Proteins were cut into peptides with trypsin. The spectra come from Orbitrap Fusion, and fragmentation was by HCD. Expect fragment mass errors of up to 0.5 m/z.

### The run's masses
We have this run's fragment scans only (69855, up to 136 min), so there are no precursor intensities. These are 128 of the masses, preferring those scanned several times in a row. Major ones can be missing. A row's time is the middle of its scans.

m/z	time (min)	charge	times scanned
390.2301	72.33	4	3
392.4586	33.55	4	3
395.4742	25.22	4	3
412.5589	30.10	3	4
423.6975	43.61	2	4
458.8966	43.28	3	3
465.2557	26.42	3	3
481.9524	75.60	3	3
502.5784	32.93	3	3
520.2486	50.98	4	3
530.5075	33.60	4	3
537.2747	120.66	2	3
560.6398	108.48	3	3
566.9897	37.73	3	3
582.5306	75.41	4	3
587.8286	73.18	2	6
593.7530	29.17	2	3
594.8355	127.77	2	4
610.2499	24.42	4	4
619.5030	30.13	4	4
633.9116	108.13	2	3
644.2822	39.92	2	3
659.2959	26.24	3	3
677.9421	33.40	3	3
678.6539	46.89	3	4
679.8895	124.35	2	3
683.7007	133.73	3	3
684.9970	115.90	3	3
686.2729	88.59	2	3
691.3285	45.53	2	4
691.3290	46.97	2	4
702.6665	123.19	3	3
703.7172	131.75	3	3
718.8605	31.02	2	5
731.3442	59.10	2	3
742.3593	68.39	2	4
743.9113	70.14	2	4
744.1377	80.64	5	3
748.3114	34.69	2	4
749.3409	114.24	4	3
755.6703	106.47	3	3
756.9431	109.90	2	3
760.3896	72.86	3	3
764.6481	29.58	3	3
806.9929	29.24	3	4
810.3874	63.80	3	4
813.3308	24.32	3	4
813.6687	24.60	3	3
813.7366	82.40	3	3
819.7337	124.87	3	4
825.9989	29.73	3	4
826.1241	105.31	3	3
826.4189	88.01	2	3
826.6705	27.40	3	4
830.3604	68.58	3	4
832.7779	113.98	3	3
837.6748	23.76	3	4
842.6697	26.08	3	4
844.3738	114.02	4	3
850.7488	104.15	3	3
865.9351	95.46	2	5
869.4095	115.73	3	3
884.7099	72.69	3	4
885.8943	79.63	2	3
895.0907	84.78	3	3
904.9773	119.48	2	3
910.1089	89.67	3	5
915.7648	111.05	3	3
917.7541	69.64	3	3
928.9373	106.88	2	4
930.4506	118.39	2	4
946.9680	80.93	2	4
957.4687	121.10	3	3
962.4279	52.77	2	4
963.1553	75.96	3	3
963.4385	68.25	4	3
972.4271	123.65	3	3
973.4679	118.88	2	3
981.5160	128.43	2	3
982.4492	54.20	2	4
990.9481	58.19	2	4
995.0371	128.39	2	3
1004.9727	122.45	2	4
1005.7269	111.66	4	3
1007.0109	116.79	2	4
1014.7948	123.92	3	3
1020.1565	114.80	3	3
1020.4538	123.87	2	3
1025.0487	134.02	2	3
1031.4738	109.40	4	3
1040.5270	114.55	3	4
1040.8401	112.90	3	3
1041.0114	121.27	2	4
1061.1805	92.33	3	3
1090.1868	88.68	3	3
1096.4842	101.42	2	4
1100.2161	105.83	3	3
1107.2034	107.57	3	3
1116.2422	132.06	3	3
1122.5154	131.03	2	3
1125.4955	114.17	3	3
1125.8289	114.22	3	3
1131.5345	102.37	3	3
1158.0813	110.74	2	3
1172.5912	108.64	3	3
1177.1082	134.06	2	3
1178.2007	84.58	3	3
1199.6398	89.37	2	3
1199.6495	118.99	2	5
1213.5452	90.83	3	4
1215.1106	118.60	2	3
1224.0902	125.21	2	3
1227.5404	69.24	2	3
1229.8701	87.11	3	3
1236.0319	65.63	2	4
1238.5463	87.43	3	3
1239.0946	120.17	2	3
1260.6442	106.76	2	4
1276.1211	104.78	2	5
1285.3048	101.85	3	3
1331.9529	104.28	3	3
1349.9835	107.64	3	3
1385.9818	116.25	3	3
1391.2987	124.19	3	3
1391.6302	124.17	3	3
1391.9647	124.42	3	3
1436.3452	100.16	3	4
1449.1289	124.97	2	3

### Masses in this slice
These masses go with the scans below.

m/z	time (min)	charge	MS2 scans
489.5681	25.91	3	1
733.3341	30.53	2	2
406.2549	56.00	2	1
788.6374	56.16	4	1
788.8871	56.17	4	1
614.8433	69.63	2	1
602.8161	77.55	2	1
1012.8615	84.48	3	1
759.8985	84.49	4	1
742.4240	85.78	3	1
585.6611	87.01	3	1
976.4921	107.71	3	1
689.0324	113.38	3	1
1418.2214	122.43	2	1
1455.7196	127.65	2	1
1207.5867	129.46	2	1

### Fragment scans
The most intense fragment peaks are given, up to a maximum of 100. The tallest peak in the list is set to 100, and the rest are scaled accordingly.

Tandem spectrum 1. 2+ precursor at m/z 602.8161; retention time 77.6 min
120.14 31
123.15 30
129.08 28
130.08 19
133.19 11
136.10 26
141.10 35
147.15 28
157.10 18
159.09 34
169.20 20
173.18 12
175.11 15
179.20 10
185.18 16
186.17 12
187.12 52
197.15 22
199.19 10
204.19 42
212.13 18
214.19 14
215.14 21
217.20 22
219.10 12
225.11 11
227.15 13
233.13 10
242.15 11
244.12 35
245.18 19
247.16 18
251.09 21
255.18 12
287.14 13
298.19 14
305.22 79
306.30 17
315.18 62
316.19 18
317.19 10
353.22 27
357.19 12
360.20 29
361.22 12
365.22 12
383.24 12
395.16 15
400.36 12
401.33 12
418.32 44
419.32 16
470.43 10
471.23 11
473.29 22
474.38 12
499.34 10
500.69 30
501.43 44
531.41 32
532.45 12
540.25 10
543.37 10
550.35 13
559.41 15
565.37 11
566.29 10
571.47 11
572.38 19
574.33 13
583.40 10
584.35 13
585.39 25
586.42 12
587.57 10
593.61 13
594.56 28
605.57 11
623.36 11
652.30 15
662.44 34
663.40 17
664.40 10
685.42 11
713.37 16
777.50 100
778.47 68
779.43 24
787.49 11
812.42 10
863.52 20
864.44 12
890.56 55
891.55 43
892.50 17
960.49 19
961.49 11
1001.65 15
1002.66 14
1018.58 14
Matches: {"ADQIDMLITGK": 0.99}
Peak annotations: 147.15 = y1, 159.09 = a2, 169.20 = b2-H2O, 187.12 = b2, 204.19 = y2, 287.14 = a3, 298.19 = b3-NH3, 305.22 = y3, 315.18 = b3, 418.32 = y4, 419.32 = y4 M+1, 531.41 = y5, 532.45 = y5 M+1, 543.37 = b5, 662.44 = y6, 663.40 = y6 M+1, 777.50 = y7, 787.49 = b7, 890.56 = y8, 1018.58 = y9

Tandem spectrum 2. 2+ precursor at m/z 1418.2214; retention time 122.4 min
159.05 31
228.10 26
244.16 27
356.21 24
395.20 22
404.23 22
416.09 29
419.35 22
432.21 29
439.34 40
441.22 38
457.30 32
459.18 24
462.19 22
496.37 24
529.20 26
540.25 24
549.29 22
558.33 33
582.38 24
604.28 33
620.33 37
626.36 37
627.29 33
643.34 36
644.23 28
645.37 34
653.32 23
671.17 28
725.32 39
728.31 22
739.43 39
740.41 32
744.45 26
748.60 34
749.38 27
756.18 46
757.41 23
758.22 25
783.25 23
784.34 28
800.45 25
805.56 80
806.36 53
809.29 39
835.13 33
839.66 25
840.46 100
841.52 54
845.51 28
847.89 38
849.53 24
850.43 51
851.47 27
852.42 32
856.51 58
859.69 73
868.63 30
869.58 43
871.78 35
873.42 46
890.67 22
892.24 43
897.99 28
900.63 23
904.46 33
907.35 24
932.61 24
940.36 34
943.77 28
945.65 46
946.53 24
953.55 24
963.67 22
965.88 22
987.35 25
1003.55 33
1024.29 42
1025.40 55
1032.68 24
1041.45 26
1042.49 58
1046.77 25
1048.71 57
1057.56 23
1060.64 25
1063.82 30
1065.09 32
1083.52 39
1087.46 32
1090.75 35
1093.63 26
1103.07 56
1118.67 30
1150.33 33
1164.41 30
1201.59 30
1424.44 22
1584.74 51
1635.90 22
Matches: not identified

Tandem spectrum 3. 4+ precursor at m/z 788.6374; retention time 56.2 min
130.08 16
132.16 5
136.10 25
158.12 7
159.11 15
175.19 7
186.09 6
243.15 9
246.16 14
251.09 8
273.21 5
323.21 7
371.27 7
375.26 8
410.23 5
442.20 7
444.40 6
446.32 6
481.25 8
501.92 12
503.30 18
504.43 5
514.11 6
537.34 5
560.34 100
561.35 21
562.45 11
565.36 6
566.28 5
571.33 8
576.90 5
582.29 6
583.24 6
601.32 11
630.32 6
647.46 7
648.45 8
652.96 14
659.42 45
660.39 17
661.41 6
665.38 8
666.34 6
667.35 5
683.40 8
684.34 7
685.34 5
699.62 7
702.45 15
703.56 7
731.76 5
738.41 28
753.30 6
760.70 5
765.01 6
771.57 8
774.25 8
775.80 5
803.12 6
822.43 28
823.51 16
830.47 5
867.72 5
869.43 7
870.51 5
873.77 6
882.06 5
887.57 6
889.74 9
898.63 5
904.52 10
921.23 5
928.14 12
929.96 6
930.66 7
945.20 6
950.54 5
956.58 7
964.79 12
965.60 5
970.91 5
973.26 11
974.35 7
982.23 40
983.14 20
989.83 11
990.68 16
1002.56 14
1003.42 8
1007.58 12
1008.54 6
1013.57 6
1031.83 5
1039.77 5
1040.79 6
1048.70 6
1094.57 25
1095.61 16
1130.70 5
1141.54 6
Matches: {"NQQALEMLKPHQEPTLYGAN[Deamidated]GQTSTTHR": 0.98}
Peak annotations: 136.10 = immonium Y, 175.19 = y1, 243.15 = b2, 371.27 = b3, 442.20 = b4, 501.92 = y9²⁺, 601.32 = y5, 702.45 = y6, 703.56 = y6 M+1, 803.12 = y15²⁺, 830.47 = y7, 867.72 = y16²⁺, 887.57 = y8, 904.52 = y24³⁺, 928.14 = y25³⁺, 1002.56 = y9, 1003.42 = y9 M+1, 1048.70 = y19²⁺, 1130.70 = y11

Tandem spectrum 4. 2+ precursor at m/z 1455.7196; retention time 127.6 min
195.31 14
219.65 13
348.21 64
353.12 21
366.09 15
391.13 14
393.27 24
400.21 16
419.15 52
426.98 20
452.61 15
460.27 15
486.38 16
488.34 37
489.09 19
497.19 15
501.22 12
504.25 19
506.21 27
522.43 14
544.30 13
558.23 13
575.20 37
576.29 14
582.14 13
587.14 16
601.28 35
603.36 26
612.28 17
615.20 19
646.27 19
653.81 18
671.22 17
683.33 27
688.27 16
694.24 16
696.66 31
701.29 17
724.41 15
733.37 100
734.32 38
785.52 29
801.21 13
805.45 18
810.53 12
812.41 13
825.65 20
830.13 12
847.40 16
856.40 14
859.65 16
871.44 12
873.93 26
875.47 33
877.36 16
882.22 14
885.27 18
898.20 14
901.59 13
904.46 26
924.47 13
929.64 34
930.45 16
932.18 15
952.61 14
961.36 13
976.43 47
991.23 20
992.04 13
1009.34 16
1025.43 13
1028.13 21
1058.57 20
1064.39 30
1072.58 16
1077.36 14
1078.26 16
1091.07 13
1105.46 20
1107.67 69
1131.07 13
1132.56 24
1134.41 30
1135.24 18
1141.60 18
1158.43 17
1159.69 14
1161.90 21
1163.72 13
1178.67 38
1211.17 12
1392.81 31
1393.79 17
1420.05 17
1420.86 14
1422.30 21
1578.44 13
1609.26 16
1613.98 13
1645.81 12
Matches: {"[Gln->pyro-Glu]-QVHASINPVETLFVVDAMTGQDAANTAK": 0.99}
Peak annotations: 348.21 = b3, 419.15 = b4, 486.38 = y5-H2O, 488.34 = b5-H2O, 504.25 = y5, 506.21 = b5, 558.23 = y6-NH3, 575.20 = y6, 576.29 = y6 M+1, 601.28 = b6-H2O, 696.66 = y14²⁺, 733.37 = b7, 734.32 = b7 M+1, 812.41 = b8-H2O, 875.47 = y9, 901.59 = a9, 929.64 = b9, 930.45 = b9 M+1, 976.43 = y10, 1058.57 = b10, 1107.67 = y11, 1141.60 = b11-H2O, 1159.69 = b11, 1178.67 = y12, 1392.81 = y14, 1393.79 = y14 M+1

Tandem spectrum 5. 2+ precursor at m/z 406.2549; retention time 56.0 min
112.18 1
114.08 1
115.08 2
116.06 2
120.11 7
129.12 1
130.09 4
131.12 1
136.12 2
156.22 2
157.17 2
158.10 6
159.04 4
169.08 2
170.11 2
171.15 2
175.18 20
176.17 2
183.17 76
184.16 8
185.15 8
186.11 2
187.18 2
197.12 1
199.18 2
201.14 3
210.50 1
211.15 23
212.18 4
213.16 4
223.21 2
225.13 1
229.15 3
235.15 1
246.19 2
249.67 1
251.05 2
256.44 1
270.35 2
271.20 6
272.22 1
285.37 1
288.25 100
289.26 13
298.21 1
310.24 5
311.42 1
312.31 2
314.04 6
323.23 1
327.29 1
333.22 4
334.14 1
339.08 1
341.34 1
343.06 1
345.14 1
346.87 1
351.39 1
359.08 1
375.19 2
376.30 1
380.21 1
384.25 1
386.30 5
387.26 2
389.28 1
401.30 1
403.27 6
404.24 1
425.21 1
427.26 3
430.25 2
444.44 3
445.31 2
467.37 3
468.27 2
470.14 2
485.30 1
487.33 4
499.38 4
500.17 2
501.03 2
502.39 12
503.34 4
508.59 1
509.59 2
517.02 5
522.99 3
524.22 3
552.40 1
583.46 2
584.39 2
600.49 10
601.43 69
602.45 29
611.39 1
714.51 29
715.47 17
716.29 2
Matches: {"PIVVDLR": 0.99}
Peak annotations: 158.10 = y1-NH3, 175.18 = y1, 183.17 = a2, 211.15 = b2, 271.20 = y2-NH3, 288.25 = y2, 310.24 = b3, 386.30 = y3-NH3, 387.26 = y3-NH3 M+1, 403.27 = y3, 404.24 = y3 M+1, 502.39 = y4, 503.34 = y4 M+1, 601.43 = y5, 602.45 = y5 M+1, 714.51 = y6, 715.47 = y6 M+1

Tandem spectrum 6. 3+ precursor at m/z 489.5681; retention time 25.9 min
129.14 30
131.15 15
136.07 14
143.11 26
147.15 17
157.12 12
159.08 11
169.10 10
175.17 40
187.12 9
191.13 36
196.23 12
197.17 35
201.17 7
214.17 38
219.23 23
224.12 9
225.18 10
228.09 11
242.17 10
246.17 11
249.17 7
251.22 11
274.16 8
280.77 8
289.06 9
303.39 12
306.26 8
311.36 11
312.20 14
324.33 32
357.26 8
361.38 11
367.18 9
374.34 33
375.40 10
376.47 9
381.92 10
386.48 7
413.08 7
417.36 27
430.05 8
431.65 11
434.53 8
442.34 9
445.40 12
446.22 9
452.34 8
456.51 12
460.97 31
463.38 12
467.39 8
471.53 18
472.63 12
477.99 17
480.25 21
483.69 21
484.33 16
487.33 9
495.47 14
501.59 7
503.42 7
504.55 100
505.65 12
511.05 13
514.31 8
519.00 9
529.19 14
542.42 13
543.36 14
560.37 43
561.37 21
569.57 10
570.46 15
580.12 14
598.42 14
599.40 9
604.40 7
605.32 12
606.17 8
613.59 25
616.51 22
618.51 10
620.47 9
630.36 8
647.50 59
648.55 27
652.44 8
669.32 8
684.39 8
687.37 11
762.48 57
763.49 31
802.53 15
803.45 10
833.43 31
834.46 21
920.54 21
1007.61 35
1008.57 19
Matches: {"QLSMSSADSADAKR": 0.99}
Peak annotations: 175.17 = y1, 214.17 = a2, 225.18 = b2-NH3, 242.17 = b2, 303.39 = y2, 312.20 = b3-NH3, 324.33 = y6²⁺, 374.34 = y3, 375.40 = y3 M+1, 381.92 = y7²⁺, 417.36 = y8²⁺, 442.34 = b4-H2O, 460.97 = y9²⁺, 504.55 = y10²⁺, 542.42 = y5-H2O, 543.36 = y5-NH3, 560.37 = y5, 561.37 = y5 M+1, 604.40 = y12-H2O²⁺, 613.59 = y12²⁺, 630.36 = y6-NH3, 647.50 = y6, 648.55 = y6 M+1, 687.37 = b7-H2O, 762.48 = y7, 763.49 = y7 M+1, 833.43 = y8, 834.46 = y8 M+1, 920.54 = y9, 1007.61 = y10, 1008.57 = y10 M+1

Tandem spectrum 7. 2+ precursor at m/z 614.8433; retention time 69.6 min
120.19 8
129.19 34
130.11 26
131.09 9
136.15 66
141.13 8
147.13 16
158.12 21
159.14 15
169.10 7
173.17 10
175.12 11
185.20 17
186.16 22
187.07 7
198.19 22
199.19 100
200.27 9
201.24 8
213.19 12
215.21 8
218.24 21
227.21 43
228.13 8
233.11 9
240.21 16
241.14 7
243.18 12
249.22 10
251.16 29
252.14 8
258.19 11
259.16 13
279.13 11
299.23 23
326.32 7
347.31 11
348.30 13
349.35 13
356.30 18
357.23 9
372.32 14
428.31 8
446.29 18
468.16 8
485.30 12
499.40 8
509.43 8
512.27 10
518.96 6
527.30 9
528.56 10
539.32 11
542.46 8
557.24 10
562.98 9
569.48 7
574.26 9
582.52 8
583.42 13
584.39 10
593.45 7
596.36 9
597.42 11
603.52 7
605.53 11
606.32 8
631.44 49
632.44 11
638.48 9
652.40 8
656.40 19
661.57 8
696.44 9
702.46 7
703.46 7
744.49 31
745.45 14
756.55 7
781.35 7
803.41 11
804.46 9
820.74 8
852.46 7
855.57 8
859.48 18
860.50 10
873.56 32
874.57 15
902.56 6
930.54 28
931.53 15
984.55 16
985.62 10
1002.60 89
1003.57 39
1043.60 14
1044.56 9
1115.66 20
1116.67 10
Matches: {"LLEELGQVEKA": 0.99}
Peak annotations: 199.19 = a2, 218.24 = y2, 227.21 = b2, 347.31 = y3, 356.30 = b3, 446.29 = y4, 485.30 = b4, 574.26 = y5, 631.44 = y6, 632.44 = y6 M+1, 744.49 = y7, 745.45 = y7 M+1, 855.57 = y8-H2O, 873.56 = y8, 874.57 = y8 M+1, 984.55 = y9-H2O, 985.62 = y9-H2O M+1, 1002.60 = y9, 1003.57 = y9 M+1, 1115.66 = y10, 1116.67 = y10 M+1

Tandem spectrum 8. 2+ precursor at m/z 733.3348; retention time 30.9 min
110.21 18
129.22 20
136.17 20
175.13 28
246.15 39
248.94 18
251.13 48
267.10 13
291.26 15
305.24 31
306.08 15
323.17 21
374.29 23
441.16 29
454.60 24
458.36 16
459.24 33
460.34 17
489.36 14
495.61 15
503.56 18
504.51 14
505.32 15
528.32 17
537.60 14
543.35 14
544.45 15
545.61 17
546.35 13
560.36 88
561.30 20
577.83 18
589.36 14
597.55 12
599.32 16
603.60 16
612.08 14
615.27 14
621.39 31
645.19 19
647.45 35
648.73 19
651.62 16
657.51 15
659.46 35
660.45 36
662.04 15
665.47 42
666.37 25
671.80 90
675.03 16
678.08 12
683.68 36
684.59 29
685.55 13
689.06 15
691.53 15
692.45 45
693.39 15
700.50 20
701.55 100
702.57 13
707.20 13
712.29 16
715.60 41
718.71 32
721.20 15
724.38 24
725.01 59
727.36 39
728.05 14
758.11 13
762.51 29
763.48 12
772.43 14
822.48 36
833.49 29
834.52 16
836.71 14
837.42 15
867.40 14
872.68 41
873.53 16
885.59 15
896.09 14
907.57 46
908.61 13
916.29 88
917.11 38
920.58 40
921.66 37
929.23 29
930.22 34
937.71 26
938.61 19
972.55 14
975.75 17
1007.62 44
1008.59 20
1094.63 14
Against scan 6, the neutral mass is about 1.03 Da lighter. Recurring here: that scan's y1, y3, y5, y6, y7, y8, y9 and y10.
Matches: {"[Gln->pyro-Glu]-QLSM[Oxidation]SSADSADAKR": 0.99}
Peak annotations: 175.13 = y1, 374.29 = y3, 441.16 = b4-H2O, 459.24 = b4, 489.36 = y4, 528.32 = b5-H2O, 543.35 = y5-NH3, 546.35 = b5, 560.36 = y5, 561.30 = y5 M+1, 577.83 = y11²⁺, 615.27 = b6-H2O, 621.39 = y12²⁺, 647.45 = y6, 678.08 = y13²⁺, 724.38 = precursor-H2O²⁺, 762.51 = y7, 763.48 = y7 M+1, 833.49 = y8, 834.52 = y8 M+1, 920.58 = y9, 1007.62 = y10, 1008.59 = y10 M+1

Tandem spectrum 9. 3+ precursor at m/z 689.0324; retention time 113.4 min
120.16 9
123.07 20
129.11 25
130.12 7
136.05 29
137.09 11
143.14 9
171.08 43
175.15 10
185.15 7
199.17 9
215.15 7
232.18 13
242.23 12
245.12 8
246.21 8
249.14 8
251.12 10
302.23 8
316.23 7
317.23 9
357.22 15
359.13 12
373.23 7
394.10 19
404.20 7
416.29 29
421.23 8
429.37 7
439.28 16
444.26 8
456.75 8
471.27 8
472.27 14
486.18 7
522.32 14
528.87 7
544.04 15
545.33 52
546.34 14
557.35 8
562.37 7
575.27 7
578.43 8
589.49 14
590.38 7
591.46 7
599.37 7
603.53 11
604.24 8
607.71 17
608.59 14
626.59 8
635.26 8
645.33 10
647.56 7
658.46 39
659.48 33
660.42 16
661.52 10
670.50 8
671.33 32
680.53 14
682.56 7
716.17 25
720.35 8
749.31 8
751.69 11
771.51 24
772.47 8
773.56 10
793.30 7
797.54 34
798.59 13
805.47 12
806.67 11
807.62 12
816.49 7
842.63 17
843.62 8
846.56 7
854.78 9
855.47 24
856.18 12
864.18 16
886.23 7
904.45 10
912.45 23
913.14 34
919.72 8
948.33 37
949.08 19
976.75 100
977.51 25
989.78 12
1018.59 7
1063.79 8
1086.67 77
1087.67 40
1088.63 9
Matches: {"LGADDYLCKPFALIEVAAR": 0.90}
Peak annotations: 120.16 = immonium F, 136.05 = immonium Y, 143.14 = a2, 171.08 = b2, 175.15 = y1, 242.23 = b3, 246.21 = y2, 317.23 = y3, 357.22 = b4, 416.29 = y4, 444.26 = a5, 472.27 = b5, 544.04 = y10²⁺, 545.33 = y5, 546.34 = y5 M+1, 635.26 = b6, 658.46 = y6, 716.17 = y13²⁺, 720.35 = a7, 771.51 = y7, 772.47 = y7 M+1, 797.54 = y14²⁺, 816.49 = b15-H2O²⁺, 842.63 = y8, 843.62 = y8 M+1, 912.45 = y16²⁺, 948.33 = y17²⁺, 976.75 = y18²⁺, 1086.67 = y10, 1087.67 = y10 M+1

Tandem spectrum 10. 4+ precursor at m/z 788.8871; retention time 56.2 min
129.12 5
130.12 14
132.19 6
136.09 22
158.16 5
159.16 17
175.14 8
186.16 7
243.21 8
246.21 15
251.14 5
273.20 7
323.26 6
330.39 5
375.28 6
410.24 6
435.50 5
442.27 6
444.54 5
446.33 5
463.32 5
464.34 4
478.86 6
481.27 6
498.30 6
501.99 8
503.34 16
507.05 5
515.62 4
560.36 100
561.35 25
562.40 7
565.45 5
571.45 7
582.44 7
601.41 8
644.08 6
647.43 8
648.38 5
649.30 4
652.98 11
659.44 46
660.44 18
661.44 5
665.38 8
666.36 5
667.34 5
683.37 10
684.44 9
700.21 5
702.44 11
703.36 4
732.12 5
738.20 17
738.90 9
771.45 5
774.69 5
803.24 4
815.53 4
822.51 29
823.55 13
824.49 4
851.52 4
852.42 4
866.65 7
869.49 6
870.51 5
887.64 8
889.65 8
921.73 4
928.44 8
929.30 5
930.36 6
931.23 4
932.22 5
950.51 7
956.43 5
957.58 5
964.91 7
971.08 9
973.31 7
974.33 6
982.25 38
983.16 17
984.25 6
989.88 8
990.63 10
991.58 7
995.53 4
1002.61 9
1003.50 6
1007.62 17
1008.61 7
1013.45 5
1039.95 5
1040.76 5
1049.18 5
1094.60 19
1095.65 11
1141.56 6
Matches: {"NQQALEMLKPHQEPTLYGAN[Deamidated]GQTSTTHR as its M+1 isotope": 0.85, "other": 0.15}
Peak annotations: 136.09 = immonium Y, 175.14 = y1, 243.21 = b2, 442.27 = b4, 501.99 = y9²⁺, 503.34 = y14³⁺, 601.41 = y5, 702.44 = y6, 703.36 = y6 M+1, 815.53 = b7, 887.64 = y8, 928.44 = b8, 929.30 = b8 M+1, 1002.61 = y9, 1003.50 = y9 M+1

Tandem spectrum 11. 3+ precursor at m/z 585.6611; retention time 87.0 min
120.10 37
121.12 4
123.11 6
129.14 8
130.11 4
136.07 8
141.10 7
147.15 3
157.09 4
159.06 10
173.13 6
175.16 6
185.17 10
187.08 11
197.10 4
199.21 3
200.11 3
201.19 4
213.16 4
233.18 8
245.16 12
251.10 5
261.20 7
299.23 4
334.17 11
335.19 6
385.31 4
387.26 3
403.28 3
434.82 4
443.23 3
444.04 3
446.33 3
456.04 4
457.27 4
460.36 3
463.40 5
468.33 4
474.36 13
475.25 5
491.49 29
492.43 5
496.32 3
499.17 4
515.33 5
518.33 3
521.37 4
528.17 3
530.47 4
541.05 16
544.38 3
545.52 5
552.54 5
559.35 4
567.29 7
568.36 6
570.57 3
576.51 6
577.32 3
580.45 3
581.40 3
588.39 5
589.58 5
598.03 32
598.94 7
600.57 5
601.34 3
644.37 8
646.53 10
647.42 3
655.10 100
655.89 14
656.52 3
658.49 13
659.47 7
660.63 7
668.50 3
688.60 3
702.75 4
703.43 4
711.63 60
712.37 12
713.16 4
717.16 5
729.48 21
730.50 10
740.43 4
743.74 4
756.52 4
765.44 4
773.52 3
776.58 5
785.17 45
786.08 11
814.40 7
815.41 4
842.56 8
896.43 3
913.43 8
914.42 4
Matches: {"GEFLNNVAQALGRPLR": 0.99}
Peak annotations: 120.10 = immonium F, 159.06 = a2, 175.16 = y1, 187.08 = b2, 334.17 = b3, 385.31 = y3, 491.49 = y9²⁺, 541.05 = y10²⁺, 598.03 = y11²⁺, 655.10 = y12²⁺, 711.63 = y13²⁺ or y6, 785.17 = y14²⁺

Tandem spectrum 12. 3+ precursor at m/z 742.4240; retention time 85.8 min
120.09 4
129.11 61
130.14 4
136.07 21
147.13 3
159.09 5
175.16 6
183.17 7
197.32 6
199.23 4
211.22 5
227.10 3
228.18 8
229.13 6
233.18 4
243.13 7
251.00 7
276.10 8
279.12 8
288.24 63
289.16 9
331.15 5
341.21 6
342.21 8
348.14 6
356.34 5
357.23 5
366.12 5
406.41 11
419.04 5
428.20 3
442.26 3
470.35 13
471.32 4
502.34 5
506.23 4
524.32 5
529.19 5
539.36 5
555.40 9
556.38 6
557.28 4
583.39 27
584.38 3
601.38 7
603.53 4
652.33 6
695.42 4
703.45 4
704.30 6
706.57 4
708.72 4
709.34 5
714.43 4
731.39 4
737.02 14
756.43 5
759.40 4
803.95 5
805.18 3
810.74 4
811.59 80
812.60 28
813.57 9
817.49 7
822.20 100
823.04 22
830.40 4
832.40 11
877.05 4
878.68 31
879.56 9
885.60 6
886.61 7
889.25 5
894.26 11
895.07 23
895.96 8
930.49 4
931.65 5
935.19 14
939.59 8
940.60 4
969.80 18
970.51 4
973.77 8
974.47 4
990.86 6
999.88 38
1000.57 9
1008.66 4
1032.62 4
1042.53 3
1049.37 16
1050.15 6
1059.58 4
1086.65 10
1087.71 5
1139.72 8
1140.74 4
Compared with scan 5, this peptide measures about 1413.75 Da heavier. Recurring here: that scan's y1, y2, y4, y5 and y6.
Matches: {"KVELLPENSEFKPIVVDLR": 0.99}
Peak annotations: 120.09 = immonium F, 175.16 = y1, 211.22 = b2-NH3, 228.18 = b2, 288.24 = y2, 357.23 = b3, 406.41 = y7²⁺, 470.35 = b4, 471.32 = b4 M+1, 502.34 = y4, 555.40 = a5, 583.39 = b5, 601.38 = y5, 714.43 = y6, 756.43 = b13²⁺, 811.59 = y7, 812.60 = y7 M+1, 822.20 = y14²⁺, 878.68 = y15²⁺, 935.19 = y16²⁺, 939.59 = y8, 940.60 = y8 M+1, 969.80 = b17²⁺, 999.88 = y17²⁺, 1049.37 = y18²⁺, 1086.65 = y9, 1087.71 = y9 M+1, 1139.72 = b10, 1140.74 = b10 M+1

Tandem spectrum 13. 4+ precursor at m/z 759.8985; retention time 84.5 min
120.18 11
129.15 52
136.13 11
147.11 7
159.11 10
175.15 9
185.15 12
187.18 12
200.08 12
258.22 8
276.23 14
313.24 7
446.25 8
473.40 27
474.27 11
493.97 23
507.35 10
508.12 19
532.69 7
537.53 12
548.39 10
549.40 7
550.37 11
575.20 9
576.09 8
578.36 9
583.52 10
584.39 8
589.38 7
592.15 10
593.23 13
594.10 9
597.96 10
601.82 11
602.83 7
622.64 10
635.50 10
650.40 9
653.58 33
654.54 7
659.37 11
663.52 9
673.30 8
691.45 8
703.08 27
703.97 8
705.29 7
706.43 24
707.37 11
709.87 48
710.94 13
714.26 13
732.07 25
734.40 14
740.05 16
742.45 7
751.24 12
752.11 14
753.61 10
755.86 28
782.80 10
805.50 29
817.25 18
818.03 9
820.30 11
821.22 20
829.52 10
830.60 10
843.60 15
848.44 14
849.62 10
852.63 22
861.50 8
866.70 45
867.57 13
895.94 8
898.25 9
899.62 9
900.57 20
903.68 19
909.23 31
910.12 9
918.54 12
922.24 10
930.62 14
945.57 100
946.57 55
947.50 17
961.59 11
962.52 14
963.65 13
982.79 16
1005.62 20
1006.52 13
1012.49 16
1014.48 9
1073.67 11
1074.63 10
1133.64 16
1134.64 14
Matches: {"LAQQHIEGHYQVDPSLFKPNADFLLR": 0.99}
Peak annotations: 120.18 = immonium F, 136.13 = immonium Y, 175.15 = y1, 185.15 = b2, 313.24 = b3, 548.39 = y4, 578.36 = b5, 589.38 = b10²⁺, 653.58 = b11²⁺, 663.52 = y5, 673.30 = b6-H2O, 691.45 = b6, 703.08 = b12²⁺, 734.40 = y6, 817.25 = y14²⁺, 820.30 = b7, 848.44 = y7, 849.62 = y7 M+1, 852.63 = b15²⁺, 866.70 = y15²⁺, 909.23 = b16²⁺, 930.62 = y16²⁺, 945.57 = y8, 946.57 = y8 M+1, 982.79 = b17²⁺, 1014.48 = b9, 1073.67 = y9

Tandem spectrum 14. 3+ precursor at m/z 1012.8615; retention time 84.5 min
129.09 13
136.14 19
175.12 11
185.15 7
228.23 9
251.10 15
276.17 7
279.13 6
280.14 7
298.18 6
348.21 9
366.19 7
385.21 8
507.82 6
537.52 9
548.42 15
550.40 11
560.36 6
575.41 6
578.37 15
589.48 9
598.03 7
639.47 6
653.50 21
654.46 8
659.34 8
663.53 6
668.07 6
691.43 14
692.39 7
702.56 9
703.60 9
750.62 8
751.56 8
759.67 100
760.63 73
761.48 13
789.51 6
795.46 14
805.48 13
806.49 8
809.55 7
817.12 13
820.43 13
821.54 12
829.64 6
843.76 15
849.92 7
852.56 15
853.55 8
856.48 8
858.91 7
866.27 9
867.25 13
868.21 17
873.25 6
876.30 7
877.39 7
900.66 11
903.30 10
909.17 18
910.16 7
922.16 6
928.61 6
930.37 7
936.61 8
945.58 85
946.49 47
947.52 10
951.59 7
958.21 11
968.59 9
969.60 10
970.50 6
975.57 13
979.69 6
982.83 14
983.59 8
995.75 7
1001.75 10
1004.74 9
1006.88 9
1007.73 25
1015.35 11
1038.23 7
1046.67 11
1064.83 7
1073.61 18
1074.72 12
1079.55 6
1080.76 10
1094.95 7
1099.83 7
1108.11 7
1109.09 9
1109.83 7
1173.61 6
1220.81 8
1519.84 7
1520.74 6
Same neutral mass as scan 13, at another charge and at about the same time. The peaks in common include scan 13's b15²⁺, b17²⁺, y1, y4, y5, y8, y9 and y14²⁺.
Matches: {"LAQQHIEGHYQVDPSLFKPNADFLLR": 0.99}
Peak annotations: 136.14 = immonium Y, 175.12 = y1, 185.15 = b2, 507.82 = b9²⁺, 537.52 = y9²⁺, 548.42 = y4, 550.40 = a5, 560.36 = b5-H2O, 578.37 = b5, 589.48 = b10²⁺, 653.50 = b11²⁺, 663.53 = y5, 691.43 = b6, 692.39 = b6 M+1, 750.62 = y13-H2O²⁺, 759.67 = y13²⁺, 817.12 = y14²⁺, 820.43 = b7, 852.56 = b15²⁺, 866.27 = y22³⁺ or y15²⁺, 877.39 = b8, 909.17 = b16²⁺ or y23³⁺, 928.61 = y8-NH3, 945.58 = y8, 946.49 = y8 M+1, 975.57 = y25³⁺, 982.83 = b17²⁺, 1006.88 = precursor-H2O³⁺, 1046.67 = b18²⁺, 1073.61 = y9, 1074.72 = y9 M+1, 1080.76 = y18²⁺, 1109.09 = y19²⁺, 1173.61 = y20²⁺, 1220.81 = y10, 1519.84 = b13, 1520.74 = b13 M+1

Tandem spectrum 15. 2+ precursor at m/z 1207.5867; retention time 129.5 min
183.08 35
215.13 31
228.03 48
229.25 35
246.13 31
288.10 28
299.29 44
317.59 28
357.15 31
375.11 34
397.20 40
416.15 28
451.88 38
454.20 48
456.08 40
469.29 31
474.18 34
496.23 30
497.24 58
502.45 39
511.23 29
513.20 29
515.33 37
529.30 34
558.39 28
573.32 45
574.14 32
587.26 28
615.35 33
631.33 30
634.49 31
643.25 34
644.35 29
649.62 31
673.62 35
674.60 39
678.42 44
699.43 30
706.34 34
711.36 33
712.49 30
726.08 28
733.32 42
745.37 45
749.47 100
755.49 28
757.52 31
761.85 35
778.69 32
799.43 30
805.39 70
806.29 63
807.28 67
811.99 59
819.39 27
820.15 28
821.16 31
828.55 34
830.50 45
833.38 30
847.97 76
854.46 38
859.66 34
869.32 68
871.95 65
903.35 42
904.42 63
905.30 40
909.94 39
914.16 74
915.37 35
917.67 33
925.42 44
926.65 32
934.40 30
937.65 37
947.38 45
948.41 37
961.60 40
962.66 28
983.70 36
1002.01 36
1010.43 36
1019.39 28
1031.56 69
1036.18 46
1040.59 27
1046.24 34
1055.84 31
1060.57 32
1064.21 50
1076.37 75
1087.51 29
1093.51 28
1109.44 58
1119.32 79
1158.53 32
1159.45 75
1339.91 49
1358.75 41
Matches: {"VADGMVFGALLPCEECSGQLVFK as its M+1 isotope": 0.70, "other": 0.30}
Peak annotations: 474.18 = b5, 573.32 = b6, 634.49 = y5, 819.39 = y15²⁺, 961.60 = b10, 962.66 = b10 M+1, 1010.43 = y9, 1036.18 = y19²⁺

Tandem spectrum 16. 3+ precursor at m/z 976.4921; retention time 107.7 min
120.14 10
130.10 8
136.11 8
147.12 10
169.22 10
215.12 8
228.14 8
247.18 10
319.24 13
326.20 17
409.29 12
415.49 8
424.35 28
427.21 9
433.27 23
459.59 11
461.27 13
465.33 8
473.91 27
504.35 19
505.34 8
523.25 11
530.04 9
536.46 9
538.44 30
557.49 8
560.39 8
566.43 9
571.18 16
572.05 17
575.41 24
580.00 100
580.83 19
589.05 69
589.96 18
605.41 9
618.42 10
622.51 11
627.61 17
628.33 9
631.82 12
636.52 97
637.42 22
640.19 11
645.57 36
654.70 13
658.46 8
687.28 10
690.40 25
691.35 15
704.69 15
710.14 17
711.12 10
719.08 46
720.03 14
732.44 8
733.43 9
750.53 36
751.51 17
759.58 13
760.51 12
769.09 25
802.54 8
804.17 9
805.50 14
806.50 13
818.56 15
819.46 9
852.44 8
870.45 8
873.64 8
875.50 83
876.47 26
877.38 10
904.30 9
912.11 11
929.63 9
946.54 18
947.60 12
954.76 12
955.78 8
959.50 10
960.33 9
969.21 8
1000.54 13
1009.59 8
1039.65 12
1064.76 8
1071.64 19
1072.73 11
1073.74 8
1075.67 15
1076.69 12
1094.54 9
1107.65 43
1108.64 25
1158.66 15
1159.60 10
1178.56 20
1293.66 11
Relative to scan 4, the neutral mass is about 17.03 Da heavier. Recurring here: that scan's y5, y6, y9, y11 and y12. Moved by the same mass: scan 4's b5 to 523.25, b7 to 750.53, b9 to 946.54, b10 to 1075.67.
Matches: {"QVHASINPVETLFVVDAMTGQDAANTAK": 0.99}
Peak annotations: 120.14 = immonium F, 147.12 = y1, 228.14 = b2, 319.24 = y3, 424.35 = b8²⁺, 433.27 = y4, 473.91 = b9²⁺, 504.35 = y5, 523.25 = b5, 538.44 = b10²⁺, 557.49 = y6-H2O, 575.41 = y6, 589.05 = b11²⁺, 618.42 = b6-H2O, 636.52 = b6, 637.42 = b6 M+1, 645.57 = b12²⁺, 690.40 = y7, 691.35 = y7 M+1, 719.08 = b13²⁺, 732.44 = b7-H2O, 733.43 = b7-NH3, 750.53 = b7, 751.51 = b7 M+1, 875.50 = y9, 946.54 = b9, 947.60 = b9 M+1, 959.50 = y10-NH3, 1075.67 = b10, 1076.69 = b10 M+1, 1107.65 = y11, 1108.64 = y11 M+1, 1158.66 = b11-H2O, 1178.56 = y12, 1293.66 = y13

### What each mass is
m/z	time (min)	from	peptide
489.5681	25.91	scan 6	QLSMSSADSADAKR
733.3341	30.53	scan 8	[Gln->pyro-Glu]-QLSM[Oxidation]SSADSADAKR
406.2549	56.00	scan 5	PIVVDLR
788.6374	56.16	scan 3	NQQALEMLKPHQEPTLYGAN[Deamidated]GQTSTTHR
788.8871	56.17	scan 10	NQQALEMLKPHQEPTLYGAN[Deamidated]GQTSTTHR as its M+1 isotope
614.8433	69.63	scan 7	LLEELGQVEKA
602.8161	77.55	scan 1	ADQIDMLITGK
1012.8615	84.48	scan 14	LAQQHIEGHYQVDPSLFKPNADFLLR
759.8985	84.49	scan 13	LAQQHIEGHYQVDPSLFKPNADFLLR
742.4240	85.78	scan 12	KVELLPENSEFKPIVVDLR
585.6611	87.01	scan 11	GEFLNNVAQALGRPLR
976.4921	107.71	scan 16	QVHASINPVETLFVVDAMTGQDAANTAK
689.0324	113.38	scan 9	LGADDYLCKPFALIEVAAR
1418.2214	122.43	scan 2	unlabelled
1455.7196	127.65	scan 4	[Gln->pyro-Glu]-QVHASINPVETLFVVDAMTGQDAANTAK
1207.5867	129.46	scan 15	VADGMVFGALLPCEECSGQLVFK as its M+1 isotope (uncertain)